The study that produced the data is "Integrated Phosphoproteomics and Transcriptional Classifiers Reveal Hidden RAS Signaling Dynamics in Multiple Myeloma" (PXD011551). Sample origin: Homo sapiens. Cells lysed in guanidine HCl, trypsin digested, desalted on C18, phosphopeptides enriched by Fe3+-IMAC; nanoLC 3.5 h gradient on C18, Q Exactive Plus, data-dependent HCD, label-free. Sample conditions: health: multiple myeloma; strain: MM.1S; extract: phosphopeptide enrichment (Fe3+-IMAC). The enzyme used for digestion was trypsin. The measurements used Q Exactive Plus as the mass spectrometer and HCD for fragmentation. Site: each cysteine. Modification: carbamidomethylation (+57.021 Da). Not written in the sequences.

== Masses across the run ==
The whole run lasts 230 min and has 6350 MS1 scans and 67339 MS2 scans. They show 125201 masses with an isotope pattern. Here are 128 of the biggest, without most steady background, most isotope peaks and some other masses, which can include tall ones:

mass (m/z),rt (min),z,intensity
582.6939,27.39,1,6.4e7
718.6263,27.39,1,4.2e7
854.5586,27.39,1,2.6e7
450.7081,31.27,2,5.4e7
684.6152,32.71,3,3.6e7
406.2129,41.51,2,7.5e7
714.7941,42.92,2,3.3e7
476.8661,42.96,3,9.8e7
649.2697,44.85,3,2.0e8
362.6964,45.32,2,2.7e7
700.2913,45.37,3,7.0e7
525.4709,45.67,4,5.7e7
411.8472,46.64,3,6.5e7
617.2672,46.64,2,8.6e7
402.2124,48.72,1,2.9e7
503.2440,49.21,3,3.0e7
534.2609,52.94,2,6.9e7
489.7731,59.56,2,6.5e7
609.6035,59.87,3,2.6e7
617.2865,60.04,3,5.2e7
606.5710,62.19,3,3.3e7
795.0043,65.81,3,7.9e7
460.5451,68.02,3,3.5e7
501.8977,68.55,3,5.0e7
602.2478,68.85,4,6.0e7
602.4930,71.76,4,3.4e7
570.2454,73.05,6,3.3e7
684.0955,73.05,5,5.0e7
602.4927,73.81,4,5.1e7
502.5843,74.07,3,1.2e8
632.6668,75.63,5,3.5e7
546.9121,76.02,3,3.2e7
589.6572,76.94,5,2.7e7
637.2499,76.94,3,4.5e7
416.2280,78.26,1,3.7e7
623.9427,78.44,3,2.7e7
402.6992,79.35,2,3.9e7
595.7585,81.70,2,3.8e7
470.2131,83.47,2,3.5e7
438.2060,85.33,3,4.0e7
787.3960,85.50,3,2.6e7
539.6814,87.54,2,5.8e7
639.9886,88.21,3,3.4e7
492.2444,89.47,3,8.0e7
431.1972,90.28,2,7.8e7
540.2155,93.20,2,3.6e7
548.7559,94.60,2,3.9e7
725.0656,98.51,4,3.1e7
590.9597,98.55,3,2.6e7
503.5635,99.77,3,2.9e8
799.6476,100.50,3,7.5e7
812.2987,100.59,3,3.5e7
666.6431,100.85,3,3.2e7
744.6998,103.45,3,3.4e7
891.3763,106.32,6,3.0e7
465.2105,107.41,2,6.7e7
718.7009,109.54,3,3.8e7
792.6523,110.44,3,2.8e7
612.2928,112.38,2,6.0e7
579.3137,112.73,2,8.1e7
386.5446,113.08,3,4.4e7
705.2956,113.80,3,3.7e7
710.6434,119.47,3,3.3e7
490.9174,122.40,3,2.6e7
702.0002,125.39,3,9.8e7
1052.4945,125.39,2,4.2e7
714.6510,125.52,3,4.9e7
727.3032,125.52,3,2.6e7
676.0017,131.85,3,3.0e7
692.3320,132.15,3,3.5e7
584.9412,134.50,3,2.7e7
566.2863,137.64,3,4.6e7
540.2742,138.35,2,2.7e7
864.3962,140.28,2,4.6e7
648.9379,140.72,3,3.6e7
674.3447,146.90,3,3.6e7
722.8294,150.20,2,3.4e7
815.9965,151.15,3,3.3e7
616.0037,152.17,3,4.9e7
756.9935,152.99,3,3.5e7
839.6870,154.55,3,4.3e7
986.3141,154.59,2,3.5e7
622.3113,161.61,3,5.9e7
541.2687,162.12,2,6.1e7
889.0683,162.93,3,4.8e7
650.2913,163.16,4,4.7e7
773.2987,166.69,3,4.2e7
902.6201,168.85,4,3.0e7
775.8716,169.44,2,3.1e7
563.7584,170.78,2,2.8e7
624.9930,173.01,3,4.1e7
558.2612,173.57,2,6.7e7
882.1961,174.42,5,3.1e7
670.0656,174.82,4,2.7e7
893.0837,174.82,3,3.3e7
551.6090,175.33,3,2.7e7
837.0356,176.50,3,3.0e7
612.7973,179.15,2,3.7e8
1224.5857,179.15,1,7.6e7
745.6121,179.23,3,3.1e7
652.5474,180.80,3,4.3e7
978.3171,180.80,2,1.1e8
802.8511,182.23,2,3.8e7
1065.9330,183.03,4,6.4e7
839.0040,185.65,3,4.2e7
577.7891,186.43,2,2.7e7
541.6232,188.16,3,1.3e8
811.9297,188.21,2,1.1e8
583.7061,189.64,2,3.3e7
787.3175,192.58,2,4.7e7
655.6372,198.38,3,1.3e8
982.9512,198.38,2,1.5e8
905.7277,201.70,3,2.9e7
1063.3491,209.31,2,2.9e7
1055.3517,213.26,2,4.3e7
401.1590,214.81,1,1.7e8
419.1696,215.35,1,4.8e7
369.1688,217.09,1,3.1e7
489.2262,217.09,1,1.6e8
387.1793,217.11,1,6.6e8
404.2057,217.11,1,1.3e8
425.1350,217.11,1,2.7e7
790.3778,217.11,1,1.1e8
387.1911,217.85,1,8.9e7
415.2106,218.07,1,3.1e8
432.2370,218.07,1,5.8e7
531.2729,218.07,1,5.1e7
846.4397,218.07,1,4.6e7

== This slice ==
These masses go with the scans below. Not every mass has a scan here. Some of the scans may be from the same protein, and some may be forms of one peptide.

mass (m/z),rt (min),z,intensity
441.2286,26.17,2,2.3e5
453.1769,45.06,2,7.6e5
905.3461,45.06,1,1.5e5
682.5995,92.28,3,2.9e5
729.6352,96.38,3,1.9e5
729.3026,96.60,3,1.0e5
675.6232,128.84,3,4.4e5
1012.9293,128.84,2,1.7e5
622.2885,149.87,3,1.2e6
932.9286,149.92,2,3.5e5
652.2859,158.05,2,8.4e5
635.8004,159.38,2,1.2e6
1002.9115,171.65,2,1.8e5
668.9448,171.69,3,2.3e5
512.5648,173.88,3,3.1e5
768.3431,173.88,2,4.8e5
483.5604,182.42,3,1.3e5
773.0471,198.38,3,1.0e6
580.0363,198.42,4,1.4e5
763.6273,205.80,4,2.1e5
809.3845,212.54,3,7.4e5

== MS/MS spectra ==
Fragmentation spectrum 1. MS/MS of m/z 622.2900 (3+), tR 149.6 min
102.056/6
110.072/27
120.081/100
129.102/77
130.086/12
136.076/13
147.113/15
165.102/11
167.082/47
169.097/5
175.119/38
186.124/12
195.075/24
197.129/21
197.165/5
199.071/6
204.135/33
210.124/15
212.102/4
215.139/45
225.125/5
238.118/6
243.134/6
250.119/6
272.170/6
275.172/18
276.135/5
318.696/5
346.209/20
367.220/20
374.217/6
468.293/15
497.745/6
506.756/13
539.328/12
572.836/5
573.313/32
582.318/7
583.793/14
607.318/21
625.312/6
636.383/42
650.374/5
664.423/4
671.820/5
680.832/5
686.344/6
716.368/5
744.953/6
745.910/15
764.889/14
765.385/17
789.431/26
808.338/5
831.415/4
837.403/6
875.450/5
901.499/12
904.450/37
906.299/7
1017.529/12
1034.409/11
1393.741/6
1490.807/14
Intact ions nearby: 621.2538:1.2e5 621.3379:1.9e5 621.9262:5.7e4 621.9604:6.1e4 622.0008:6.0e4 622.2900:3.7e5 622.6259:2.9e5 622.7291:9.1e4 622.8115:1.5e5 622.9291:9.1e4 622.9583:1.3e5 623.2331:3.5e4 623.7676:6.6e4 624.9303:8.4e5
Ion assignments: 102.056 is a1, 110.072 is H immonium, 120.081 is F immonium, 129.102 is y1-18, 130.086 is y1-17, 147.113 is y1, 186.124 is y2-18, 204.135 is y2, 215.139 is a2, 225.125 is b2-18, 243.134 is b2, 275.172 is y3, 346.209 is y4, 506.756 is y10^2, 583.793 is y12^2, 625.312 is y13-98^2, 875.450 is y9
Candidate: ELFQT(ph)PGHTEEAVAAGK (very high)

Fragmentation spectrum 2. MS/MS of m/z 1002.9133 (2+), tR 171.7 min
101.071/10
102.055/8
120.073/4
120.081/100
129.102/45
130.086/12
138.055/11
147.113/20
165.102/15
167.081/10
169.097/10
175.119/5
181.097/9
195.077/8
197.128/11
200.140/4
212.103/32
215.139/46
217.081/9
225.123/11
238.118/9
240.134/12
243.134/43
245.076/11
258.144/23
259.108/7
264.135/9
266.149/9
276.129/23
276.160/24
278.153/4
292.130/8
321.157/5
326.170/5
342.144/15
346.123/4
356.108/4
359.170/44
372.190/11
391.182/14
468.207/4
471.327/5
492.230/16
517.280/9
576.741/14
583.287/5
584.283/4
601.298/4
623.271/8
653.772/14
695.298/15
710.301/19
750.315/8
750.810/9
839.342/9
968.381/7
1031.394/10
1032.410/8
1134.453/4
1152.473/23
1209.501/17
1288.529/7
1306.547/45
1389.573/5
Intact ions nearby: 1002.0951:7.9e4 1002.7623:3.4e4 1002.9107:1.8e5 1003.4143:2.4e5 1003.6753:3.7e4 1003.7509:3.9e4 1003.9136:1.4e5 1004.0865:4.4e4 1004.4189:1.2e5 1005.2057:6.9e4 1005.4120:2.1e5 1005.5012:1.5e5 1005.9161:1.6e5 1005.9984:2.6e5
Ion assignments: 101.071 is Q immonium, 102.055 is a1, 120.081 is F immonium, 129.102 is y1-18, 130.086 is y1-17, 147.113 is y1, 215.139 is a2, 217.081 is int(SE), 225.123 is b2-18, 243.134 is b2, 245.076 is int(DE), 258.144 is y2-18, 346.123 is int(SEE), 372.190 is b3-18, 391.182 is y3, 468.207 is int(PGPSE), 492.230 is y4, 576.741 is y10^2, 601.298 is b5-98, 623.271 is y5, 653.772 is y12^2, 695.298 is y13-98^2, 710.301 is y6, 839.342 is y7, 968.381 is y8, 1134.453 is y10-18, 1152.473 is y10, 1209.501 is y11, 1288.529 is y12-18, 1306.547 is y12, 1389.573 is y13-98
Candidate: ELFQT(ph)PGPSEESMTDEK (very high)

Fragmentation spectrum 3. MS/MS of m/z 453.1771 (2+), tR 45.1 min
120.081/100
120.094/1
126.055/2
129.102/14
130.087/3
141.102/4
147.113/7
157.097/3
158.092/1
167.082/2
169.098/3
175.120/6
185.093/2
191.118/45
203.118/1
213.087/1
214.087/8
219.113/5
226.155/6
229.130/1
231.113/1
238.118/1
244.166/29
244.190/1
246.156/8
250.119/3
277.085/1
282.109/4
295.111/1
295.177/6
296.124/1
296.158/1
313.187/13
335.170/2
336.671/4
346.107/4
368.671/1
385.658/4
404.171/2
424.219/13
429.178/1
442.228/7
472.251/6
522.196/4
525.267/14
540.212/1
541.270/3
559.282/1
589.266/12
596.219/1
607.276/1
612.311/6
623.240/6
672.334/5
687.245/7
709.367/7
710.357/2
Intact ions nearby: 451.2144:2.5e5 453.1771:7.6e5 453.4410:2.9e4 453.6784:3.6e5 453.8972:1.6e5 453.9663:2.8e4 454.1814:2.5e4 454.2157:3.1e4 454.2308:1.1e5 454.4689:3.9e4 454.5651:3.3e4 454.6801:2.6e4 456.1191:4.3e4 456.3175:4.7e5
Ion assignments: 120.081 is F immonium, 129.102 is y1-18, 130.087 is y1-17, 147.113 is y1, 191.118 is a2, 219.113 is b2, 226.155 is y2-18, 244.166 is y2, 277.085 is int(M(ox)E), 295.111 is int(FM(ox)), 313.187 is y3-98, 368.671 is y6-98^2, 442.228 is y4-98, 522.196 is y4-18, 540.212 is y4, 589.266 is y5-98, 623.240 is y5-64, 687.245 is y5
Candidate: AFM(ox)ES(ph)PK (very high)

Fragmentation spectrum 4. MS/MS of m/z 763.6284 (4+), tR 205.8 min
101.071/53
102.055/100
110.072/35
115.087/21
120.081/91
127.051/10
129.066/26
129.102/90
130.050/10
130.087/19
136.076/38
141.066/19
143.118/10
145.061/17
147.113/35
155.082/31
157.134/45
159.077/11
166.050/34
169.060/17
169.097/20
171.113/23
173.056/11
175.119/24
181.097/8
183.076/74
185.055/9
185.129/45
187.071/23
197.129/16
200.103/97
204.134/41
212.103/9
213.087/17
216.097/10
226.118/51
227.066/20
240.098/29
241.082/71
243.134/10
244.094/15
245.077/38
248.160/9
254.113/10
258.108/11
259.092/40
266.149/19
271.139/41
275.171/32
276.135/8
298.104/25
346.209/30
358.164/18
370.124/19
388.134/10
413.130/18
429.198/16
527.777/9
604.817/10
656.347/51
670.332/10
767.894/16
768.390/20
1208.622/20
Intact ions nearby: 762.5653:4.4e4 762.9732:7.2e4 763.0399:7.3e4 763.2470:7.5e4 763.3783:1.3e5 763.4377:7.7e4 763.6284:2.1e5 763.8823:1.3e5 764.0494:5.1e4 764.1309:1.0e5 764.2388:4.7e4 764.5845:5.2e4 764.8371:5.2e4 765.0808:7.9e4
Ion assignments: 101.071 is Q immonium, 102.055 is E immonium, 110.072 is H immonium, 120.081 is F immonium, 129.102 is y1-18, 130.087 is y1-17, 147.113 is y1, 183.076 is b2-17, 200.103 is b2, 204.134 is y2, 254.113 is b3-17, 271.139 is b3, 275.171 is y3, 276.135 is int(AGF), 346.209 is y4, 429.198 is int(ALED), 527.777 is y10^2, 604.817 is y12^2, 1208.622 is y12
Candidate: AQALEDLAGFKELFQT(ph)PGHTEELVAAGK isolated at M+1 (high)

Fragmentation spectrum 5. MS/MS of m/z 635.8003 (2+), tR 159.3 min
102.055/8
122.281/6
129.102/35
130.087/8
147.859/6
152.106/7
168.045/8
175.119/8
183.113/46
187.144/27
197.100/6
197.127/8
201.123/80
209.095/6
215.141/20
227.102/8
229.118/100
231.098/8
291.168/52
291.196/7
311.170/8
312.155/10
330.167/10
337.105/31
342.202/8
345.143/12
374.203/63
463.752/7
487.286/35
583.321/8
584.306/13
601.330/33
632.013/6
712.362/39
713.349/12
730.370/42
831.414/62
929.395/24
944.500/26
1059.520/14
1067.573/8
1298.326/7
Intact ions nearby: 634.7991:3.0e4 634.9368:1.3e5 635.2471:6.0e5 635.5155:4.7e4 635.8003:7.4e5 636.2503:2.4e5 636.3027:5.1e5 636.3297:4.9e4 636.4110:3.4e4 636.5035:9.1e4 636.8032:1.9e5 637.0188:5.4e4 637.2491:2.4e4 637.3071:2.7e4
Ion assignments: 102.055 is E immonium, 129.102 is y1-18, 130.087 is y1-17, 187.144 is int(LT-28), 197.127 is int(LT-18), 201.123 is a2, 215.141 is int(LT), 229.118 is b2, 231.098 is int(TE), 291.168 is y3, 312.155 is int(DLT-18), 330.167 is int(DLT), 342.202 is b3, 345.143 is int(TEN), 374.203 is y4-98, 487.286 is y5-98, 601.330 is y6-98, 730.370 is y7-98, 831.414 is y8-98, 929.395 is y8, 944.500 is y9-98, 1059.520 is y10-98
Candidate: LDLTENLT(ph)GSK (high); or LDLTENLTGS(ph)K (very low)

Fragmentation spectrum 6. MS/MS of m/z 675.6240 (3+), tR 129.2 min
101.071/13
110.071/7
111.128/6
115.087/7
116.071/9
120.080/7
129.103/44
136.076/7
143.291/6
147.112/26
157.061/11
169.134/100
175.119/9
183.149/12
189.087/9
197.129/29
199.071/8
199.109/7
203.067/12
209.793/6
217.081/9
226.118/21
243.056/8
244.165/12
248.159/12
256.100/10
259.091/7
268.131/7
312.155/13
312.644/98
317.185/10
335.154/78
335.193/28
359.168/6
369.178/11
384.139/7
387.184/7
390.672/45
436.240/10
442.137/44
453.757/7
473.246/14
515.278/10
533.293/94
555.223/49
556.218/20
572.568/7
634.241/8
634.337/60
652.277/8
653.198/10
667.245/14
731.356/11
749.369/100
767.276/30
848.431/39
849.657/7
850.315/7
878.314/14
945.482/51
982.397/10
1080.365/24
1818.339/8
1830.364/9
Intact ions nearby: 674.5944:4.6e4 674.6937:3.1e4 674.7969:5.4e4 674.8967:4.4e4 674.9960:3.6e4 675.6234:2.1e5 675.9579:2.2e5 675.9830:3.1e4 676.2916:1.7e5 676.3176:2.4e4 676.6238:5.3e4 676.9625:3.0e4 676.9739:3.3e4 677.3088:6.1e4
Ion assignments: 101.071 is Q immonium, 116.071 is y2-17^2, 129.103 is y1-18, 147.112 is y1, 169.134 is int(PV-28), 183.149 is a2, 189.087 is int(TS), 197.129 is int(PV), 199.071 is int(DT-18), 199.109 is int(TP), 203.067 is int(SD), 217.081 is int(DT), 226.118 is int(PQ), 248.159 is y2, 312.155 is int(DPV), 317.185 is y3-18, 335.193 is y3, 387.184 is int(TPTS), 436.240 is y4, 473.246 is y9^2, 515.278 is y5-18, 533.293 is y5, 555.223 is b5-98, 634.337 is y6, 652.277 is b6-98, 653.198 is b5, 731.356 is y7-18, 749.369 is y7, 848.431 is y8, 850.315 is a7, 878.314 is b7, 945.482 is y9, 982.397 is b9-98, 1080.365 is b9
Candidate: IPCDS(ph)PQSDPVDTPTSTK (very high)

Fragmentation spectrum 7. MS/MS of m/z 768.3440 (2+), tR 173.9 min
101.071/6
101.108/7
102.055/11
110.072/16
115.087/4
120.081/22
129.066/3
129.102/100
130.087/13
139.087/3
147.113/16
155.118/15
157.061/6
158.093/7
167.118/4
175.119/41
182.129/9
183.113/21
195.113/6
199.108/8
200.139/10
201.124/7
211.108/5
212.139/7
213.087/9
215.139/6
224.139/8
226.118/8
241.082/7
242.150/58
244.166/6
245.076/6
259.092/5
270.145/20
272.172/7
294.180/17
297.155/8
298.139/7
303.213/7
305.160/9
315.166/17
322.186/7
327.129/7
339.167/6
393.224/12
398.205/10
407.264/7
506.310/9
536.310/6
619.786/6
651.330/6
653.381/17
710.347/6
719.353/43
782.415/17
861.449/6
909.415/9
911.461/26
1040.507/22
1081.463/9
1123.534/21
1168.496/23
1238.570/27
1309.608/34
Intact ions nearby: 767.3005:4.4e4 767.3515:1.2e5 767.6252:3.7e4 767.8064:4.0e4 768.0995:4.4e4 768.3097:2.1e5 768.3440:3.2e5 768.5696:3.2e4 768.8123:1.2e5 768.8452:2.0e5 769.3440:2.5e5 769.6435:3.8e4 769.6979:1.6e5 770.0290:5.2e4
Ion assignments: 101.108 is a1, 102.055 is E immonium, 120.081 is F immonium, 158.093 is y1-17, 175.119 is y1, 182.129 is b2-18, 183.113 is b2-17, 200.139 is b2, 241.082 is int(EE-18), 259.092 is int(EE), 297.155 is b3-18, 298.139 is b3-17, 305.160 is y2-17, 315.166 is b3, 322.186 is y2, 393.224 is y3, 398.205 is b4-98, 506.310 is y4, 619.786 is y10-98^2, 653.381 is y5, 719.353 is parent-98^2, 782.415 is y6, 911.461 is y7, 1040.507 is y8, 1123.534 is y9-98, 1238.570 is y10-98, 1309.608 is y11-98
Candidate: KADT(ph)EEEFLAFR (very high)

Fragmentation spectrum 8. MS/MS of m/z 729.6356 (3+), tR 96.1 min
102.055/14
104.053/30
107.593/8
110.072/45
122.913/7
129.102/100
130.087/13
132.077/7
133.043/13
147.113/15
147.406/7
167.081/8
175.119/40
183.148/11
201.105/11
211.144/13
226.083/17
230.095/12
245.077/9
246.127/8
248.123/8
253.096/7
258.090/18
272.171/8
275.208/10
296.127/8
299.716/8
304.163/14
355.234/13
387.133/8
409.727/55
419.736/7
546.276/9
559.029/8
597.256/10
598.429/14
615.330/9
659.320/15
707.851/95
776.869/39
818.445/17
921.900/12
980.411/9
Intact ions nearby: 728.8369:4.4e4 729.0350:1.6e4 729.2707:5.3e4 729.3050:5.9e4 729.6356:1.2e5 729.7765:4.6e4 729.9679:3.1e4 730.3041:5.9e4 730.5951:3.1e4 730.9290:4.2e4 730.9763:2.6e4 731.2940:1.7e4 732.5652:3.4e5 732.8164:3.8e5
Ion assignments: 102.055 is E immonium, 104.053 is M immonium, 133.043 is C(cam) immonium, 175.119 is y1, 201.105 is a2, 387.133 is int(PCE), 409.727 is y7^2, 546.276 is y10^2, 659.320 is y12^2, 707.851 is y13^2, 818.445 is y7
Candidate: MPCESS(ph)PPESADTPTSTRR isolated at M+1 (moderate); or MPCES(ph)SPPESADTPTSTRR isolated at M+1 (very low)

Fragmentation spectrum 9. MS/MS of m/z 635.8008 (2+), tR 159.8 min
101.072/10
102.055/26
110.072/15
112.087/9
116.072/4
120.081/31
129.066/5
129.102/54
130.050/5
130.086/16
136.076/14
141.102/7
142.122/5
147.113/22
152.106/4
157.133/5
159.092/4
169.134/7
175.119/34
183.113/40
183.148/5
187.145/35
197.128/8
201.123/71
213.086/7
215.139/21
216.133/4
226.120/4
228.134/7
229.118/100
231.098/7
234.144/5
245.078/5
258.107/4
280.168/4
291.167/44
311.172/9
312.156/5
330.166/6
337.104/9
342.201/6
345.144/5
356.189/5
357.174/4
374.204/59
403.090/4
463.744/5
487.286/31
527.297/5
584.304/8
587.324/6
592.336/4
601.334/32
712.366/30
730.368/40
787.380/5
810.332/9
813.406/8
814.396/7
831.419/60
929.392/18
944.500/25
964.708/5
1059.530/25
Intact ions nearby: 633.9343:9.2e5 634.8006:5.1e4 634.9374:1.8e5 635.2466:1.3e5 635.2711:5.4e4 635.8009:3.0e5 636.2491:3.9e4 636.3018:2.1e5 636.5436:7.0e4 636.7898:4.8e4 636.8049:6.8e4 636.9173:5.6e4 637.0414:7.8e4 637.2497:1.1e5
The same precursor as scan 5 and at about the same time. Recurring here: scan 5's b2, b3, y3 and y8.
Ion assignments: 102.055 is E immonium, 129.102 is y1-18, 130.086 is y1-17, 147.113 is y1, 187.145 is int(LT-28), 197.128 is int(LT-18), 201.123 is a2, 213.086 is int(TE-18), 215.139 is int(LT), 216.133 is y2-18, 228.134 is int(NL), 229.118 is b2, 231.098 is int(TE), 234.144 is y2, 291.167 is y3, 312.156 is int(DLT-18), 330.166 is int(DLT), 342.201 is b3, 357.174 is int(ENL), 374.204 is y4-98, 487.286 is y5-98, 601.334 is y6-98, 730.368 is y7-98, 810.332 is y7-18, 831.419 is y8-98, 929.392 is y8, 944.500 is y9-98, 1059.530 is y10-98
Candidate: LDLTENLT(ph)GSK (very high)

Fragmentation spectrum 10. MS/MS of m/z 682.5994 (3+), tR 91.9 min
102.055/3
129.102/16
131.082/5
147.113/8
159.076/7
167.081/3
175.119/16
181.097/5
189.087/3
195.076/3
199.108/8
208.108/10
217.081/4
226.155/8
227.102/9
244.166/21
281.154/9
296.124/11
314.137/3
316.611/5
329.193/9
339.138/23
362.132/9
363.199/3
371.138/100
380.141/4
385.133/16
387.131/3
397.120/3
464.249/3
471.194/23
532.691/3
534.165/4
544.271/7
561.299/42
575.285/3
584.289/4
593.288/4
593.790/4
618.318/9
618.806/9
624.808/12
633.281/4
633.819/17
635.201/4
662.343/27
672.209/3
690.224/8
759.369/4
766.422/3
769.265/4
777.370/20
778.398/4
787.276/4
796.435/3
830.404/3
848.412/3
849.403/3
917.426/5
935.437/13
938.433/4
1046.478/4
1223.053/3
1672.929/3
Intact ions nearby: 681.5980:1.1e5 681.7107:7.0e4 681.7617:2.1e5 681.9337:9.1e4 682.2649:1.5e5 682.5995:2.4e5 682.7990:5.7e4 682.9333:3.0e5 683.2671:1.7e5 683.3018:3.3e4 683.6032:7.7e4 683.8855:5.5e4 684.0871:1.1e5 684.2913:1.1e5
Ion assignments: 102.055 is E immonium, 175.119 is y1, 181.097 is b2-64, 281.154 is y5^2, 296.124 is int(PES-18), 314.137 is int(PES), 363.199 is y3, 387.131 is int(PCE), 464.249 is y4, 534.165 is b4, 544.271 is y5-17, 561.299 is y5, 662.343 is y6, 690.224 is b6-98, 759.369 is y7-18, 777.370 is y7, 787.276 is b7-98, 830.404 is y8-18, 848.412 is y8, 917.426 is y9-18, 935.437 is y9, 1046.478 is y10-18
Candidate: M(ox)PCESS(ph)PPESADTPTSTR (moderate); or M(ox)PCES(ph)SPPESADTPTSTR (very low)

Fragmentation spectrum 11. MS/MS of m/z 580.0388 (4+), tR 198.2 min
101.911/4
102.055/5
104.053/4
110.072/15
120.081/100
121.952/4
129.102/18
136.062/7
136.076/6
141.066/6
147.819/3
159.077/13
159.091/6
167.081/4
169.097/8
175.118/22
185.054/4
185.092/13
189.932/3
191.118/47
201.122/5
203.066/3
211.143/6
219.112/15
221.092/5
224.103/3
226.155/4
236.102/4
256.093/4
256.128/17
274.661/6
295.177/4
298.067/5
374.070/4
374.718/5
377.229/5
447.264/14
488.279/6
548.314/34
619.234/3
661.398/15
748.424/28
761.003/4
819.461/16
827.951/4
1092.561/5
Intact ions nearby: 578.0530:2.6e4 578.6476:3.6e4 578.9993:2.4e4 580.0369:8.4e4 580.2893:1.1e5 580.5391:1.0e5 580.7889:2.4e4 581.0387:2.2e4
Ion assignments: 102.055 is E immonium, 104.053 is M immonium, 120.081 is F immonium, 141.066 is int(SA-18), 159.077 is int(SA), 175.118 is y1, 185.054 is int(DS-18), 191.118 is a2, 201.122 is int(SL), 203.066 is int(DS), 219.112 is b2, 226.155 is int(PK), 274.661 is y5^2, 374.718 is y7^2, 447.264 is y4, 548.314 is y5, 661.398 is y6, 748.424 is y7, 819.461 is y8, 827.951 is y16-17^2, 1092.561 is y11
Candidate: AFMES(ph)PKQILDSAASLTGSKR (high)

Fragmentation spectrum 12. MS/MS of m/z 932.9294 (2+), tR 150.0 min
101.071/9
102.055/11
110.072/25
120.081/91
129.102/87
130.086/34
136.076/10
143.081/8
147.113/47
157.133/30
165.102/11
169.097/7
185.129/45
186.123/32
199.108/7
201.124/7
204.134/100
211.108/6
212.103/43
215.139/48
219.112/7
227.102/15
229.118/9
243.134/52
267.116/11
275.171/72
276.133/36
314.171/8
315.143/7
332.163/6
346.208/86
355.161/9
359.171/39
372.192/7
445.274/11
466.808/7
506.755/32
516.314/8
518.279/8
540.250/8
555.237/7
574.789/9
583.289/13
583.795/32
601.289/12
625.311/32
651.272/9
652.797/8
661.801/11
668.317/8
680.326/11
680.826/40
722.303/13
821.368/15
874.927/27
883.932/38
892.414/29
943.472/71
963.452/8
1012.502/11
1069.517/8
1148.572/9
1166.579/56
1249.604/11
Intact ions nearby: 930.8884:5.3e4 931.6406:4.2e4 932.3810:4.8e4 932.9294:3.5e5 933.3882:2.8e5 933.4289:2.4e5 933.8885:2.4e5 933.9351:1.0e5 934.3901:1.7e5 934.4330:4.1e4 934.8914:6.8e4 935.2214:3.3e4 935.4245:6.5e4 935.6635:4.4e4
The same neutral mass as scan 1, in a different charge state and at about the same time. Shared peaks include that scan's b2, y1, y2, y3, y4, y10^2 and y12^2.
Ion assignments: 101.071 is Q immonium, 102.055 is a1, 110.072 is H immonium, 120.081 is F immonium, 129.102 is y1-18, 130.086 is y1-17, 143.081 is int(AA), 147.113 is y1, 186.123 is y2-18, 204.134 is y2, 215.139 is a2, 243.134 is b2, 275.171 is y3, 276.133 is int(FQ), 346.208 is y4, 372.192 is b3-18, 445.274 is y5, 506.755 is y10^2, 516.314 is y6, 574.789 is y12-18^2, 583.795 is y12^2, 625.311 is y13-98^2, 651.272 is int(PGHTEE), 661.801 is b12-98^2, 883.932 is parent-98^2, 1012.502 is y10, 1069.517 is y11, 1148.572 is y12-18, 1166.579 is y12
Candidate: ELFQT(ph)PGHTEEAVAAGK (very high)

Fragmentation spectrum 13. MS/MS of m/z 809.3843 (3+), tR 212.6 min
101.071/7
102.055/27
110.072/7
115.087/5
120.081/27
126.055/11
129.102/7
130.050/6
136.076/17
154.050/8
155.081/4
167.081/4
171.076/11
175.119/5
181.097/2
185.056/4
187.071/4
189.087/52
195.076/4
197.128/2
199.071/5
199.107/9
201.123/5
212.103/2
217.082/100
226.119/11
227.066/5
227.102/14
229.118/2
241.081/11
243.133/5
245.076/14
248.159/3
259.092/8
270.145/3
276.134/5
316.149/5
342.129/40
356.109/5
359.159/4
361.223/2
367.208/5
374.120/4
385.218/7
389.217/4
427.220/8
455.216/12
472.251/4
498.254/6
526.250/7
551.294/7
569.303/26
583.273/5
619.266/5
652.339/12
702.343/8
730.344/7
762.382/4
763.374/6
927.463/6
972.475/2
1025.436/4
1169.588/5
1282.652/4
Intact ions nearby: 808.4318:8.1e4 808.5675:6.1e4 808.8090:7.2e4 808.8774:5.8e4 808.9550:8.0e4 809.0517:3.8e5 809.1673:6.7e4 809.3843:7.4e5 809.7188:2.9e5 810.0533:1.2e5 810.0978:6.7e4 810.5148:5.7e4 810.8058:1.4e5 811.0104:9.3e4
Ion assignments: 101.071 is Q immonium, 102.055 is E immonium, 110.072 is H immonium, 120.081 is F immonium, 129.102 is y1-18, 189.087 is a2, 197.128 is int(VP), 199.071 is b2-18, 199.107 is int(PE-28), 201.123 is int(EV-28), 217.082 is b2, 227.066 is int(ED-18), 227.102 is int(PE), 229.118 is int(EV), 243.133 is int(IE), 245.076 is int(ED), 248.159 is y2, 276.134 is int(FQ), 316.149 is b3, 342.129 is int(PED), 367.208 is y3-18, 385.218 is y3, 389.217 is int(LFQ), 455.216 is int(EVPE), 472.251 is y4, 526.250 is int(PEDLA), 551.294 is y5-18, 569.303 is y5, 583.273 is int(PEDLAG), 652.339 is y6-98, 927.463 is y8-98, 1025.436 is y8, 1169.588 is y10-98
Candidate: SEVPEDLAGFIELFQT(ph)PSHTK isolated at M+1 (high)

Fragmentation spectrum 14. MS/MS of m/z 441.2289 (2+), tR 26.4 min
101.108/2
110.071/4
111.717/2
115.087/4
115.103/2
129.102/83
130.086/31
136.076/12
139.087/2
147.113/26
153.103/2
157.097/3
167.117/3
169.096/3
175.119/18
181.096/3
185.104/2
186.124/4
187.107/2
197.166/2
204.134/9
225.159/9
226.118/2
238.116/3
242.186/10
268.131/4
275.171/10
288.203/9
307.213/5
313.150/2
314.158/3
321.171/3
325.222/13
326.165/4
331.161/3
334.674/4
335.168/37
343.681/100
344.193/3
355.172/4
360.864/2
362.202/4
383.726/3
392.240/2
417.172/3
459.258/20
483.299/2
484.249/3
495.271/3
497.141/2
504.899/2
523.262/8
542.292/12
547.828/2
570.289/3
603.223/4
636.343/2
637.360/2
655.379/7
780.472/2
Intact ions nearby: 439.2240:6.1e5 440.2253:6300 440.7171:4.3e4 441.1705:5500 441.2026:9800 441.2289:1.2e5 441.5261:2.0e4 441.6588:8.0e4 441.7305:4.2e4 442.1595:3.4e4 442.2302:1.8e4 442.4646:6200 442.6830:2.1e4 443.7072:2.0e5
Ion assignments: 101.108 is a1, 129.102 is y1-18, 130.086 is y1-17, 147.113 is y1, 186.124 is y2-18, 187.107 is y2-17, 204.134 is y2, 225.159 is b2-17, 242.186 is b2, 275.171 is y3, 313.150 is int(PSAG), 325.222 is b3-98, 344.193 is y4-18, 362.202 is y4, 392.240 is parent-98^2, 459.258 is y5, 542.292 is y6-98, 637.360 is b7-98, 655.379 is y7-98
Candidate: KLT(ph)PSAGK (very high)

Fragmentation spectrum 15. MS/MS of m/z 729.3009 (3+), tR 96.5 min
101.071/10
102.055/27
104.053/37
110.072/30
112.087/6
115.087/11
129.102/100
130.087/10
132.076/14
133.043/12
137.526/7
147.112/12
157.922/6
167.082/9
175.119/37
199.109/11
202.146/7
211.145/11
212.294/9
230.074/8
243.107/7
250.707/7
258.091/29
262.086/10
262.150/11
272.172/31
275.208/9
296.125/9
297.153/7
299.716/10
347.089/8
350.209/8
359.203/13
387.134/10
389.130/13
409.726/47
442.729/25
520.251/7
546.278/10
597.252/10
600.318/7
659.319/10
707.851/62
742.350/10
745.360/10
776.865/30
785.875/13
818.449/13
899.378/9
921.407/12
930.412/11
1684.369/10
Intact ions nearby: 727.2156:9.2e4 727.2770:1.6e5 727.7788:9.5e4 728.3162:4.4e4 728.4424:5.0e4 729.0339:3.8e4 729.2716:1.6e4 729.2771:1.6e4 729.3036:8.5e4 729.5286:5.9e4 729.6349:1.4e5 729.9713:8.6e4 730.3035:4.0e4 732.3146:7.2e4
Ion assignments: 102.055 is E immonium, 104.053 is M immonium, 112.087 is R-17 immonium, 133.043 is C(cam) immonium, 175.119 is y1, 359.203 is y6^2, 387.134 is int(PCE), 389.130 is b3, 409.726 is y7^2, 546.278 is y10^2, 597.252 is int(PPESAD), 659.319 is y12^2, 707.851 is y13^2, 742.350 is y14-98^2, 785.875 is y15-98^2, 818.449 is y7, 899.378 is y16^2, 930.412 is y17-98^2
Candidate: MPCESS(ph)PPESADTPTSTRR (high)

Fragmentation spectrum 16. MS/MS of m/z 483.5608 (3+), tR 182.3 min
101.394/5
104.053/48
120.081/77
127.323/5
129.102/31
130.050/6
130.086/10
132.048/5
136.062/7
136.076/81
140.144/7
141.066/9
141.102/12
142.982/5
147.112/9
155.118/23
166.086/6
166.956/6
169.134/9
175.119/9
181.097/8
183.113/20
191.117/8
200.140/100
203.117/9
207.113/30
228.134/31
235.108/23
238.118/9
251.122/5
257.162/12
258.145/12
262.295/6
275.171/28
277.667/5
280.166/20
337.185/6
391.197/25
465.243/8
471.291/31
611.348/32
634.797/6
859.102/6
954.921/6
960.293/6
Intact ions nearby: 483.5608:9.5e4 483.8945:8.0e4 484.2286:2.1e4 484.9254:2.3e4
Ion assignments: 104.053 is M immonium, 120.081 is F immonium, 129.102 is y1-18, 130.086 is y1-17, 136.076 is Y immonium, 147.112 is y1, 200.140 is a2, 207.113 is int(YA-28), 228.134 is b2, 235.108 is int(YA), 257.162 is y2-18, 258.145 is y2-17, 275.171 is y2, 277.667 is y5-98^2, 391.197 is b3, 471.291 is y4, 611.348 is y6-98
Candidate: NIYAFMGT(ph)PVQK (very high)

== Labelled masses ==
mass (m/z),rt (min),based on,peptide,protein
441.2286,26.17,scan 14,KLT(ph)PSAGK,MKI67
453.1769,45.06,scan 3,AFM(ox)ES(ph)PK,MKI67
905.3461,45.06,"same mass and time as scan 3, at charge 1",AFM(ox)ES(ph)PK,MKI67
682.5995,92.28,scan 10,M(ox)PCESS(ph)PPESADTPTSTR (site uncertain),MKI67
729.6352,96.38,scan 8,MPCESS(ph)PPESADTPTSTRR isolated at M+1 (site uncertain),MKI67
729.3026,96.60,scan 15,MPCESS(ph)PPESADTPTSTRR,MKI67
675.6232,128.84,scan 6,IPCDS(ph)PQSDPVDTPTSTK,MKI67
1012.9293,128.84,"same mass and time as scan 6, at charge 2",IPCDS(ph)PQSDPVDTPTSTK,MKI67
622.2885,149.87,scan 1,ELFQT(ph)PGHTEEAVAAGK,MKI67
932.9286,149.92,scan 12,ELFQT(ph)PGHTEEAVAAGK,MKI67
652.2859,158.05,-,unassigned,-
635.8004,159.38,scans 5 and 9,LDLTENLT(ph)GSK,MKI67
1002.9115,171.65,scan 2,ELFQT(ph)PGPSEESMTDEK,MKI67
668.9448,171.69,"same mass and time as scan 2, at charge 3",ELFQT(ph)PGPSEESMTDEK,MKI67
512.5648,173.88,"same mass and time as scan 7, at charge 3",KADT(ph)EEEFLAFR,MKI67
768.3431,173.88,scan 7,KADT(ph)EEEFLAFR,MKI67
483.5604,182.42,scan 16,NIYAFMGT(ph)PVQK,MKI67
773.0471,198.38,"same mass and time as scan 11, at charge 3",AFMES(ph)PKQILDSAASLTGSKR,MKI67
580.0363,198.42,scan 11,AFMES(ph)PKQILDSAASLTGSKR,MKI67
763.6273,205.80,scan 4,AQALEDLAGFKELFQT(ph)PGHTEELVAAGK isolated at M+1,MKI67
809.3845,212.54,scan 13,SEVPEDLAGFIELFQT(ph)PSHTK isolated at M+1,MKI67

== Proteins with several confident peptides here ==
- Scans 1, 2, 3, 4, 5, 6, 7, 8, 9, 10, 11, 12, 13, 14, 15 and 16: 13 peptides of Proliferation marker protein Ki-67 (MKI67, P46013). These scans cover residues 1107-1123, 1165-1172, 1218-1245, 1249-1266, 1320-1330, 1351-1367, 1371-1389, 1550-1561, 1675-1695, 1704-1724 and 1761-1772 of its 3256 residues.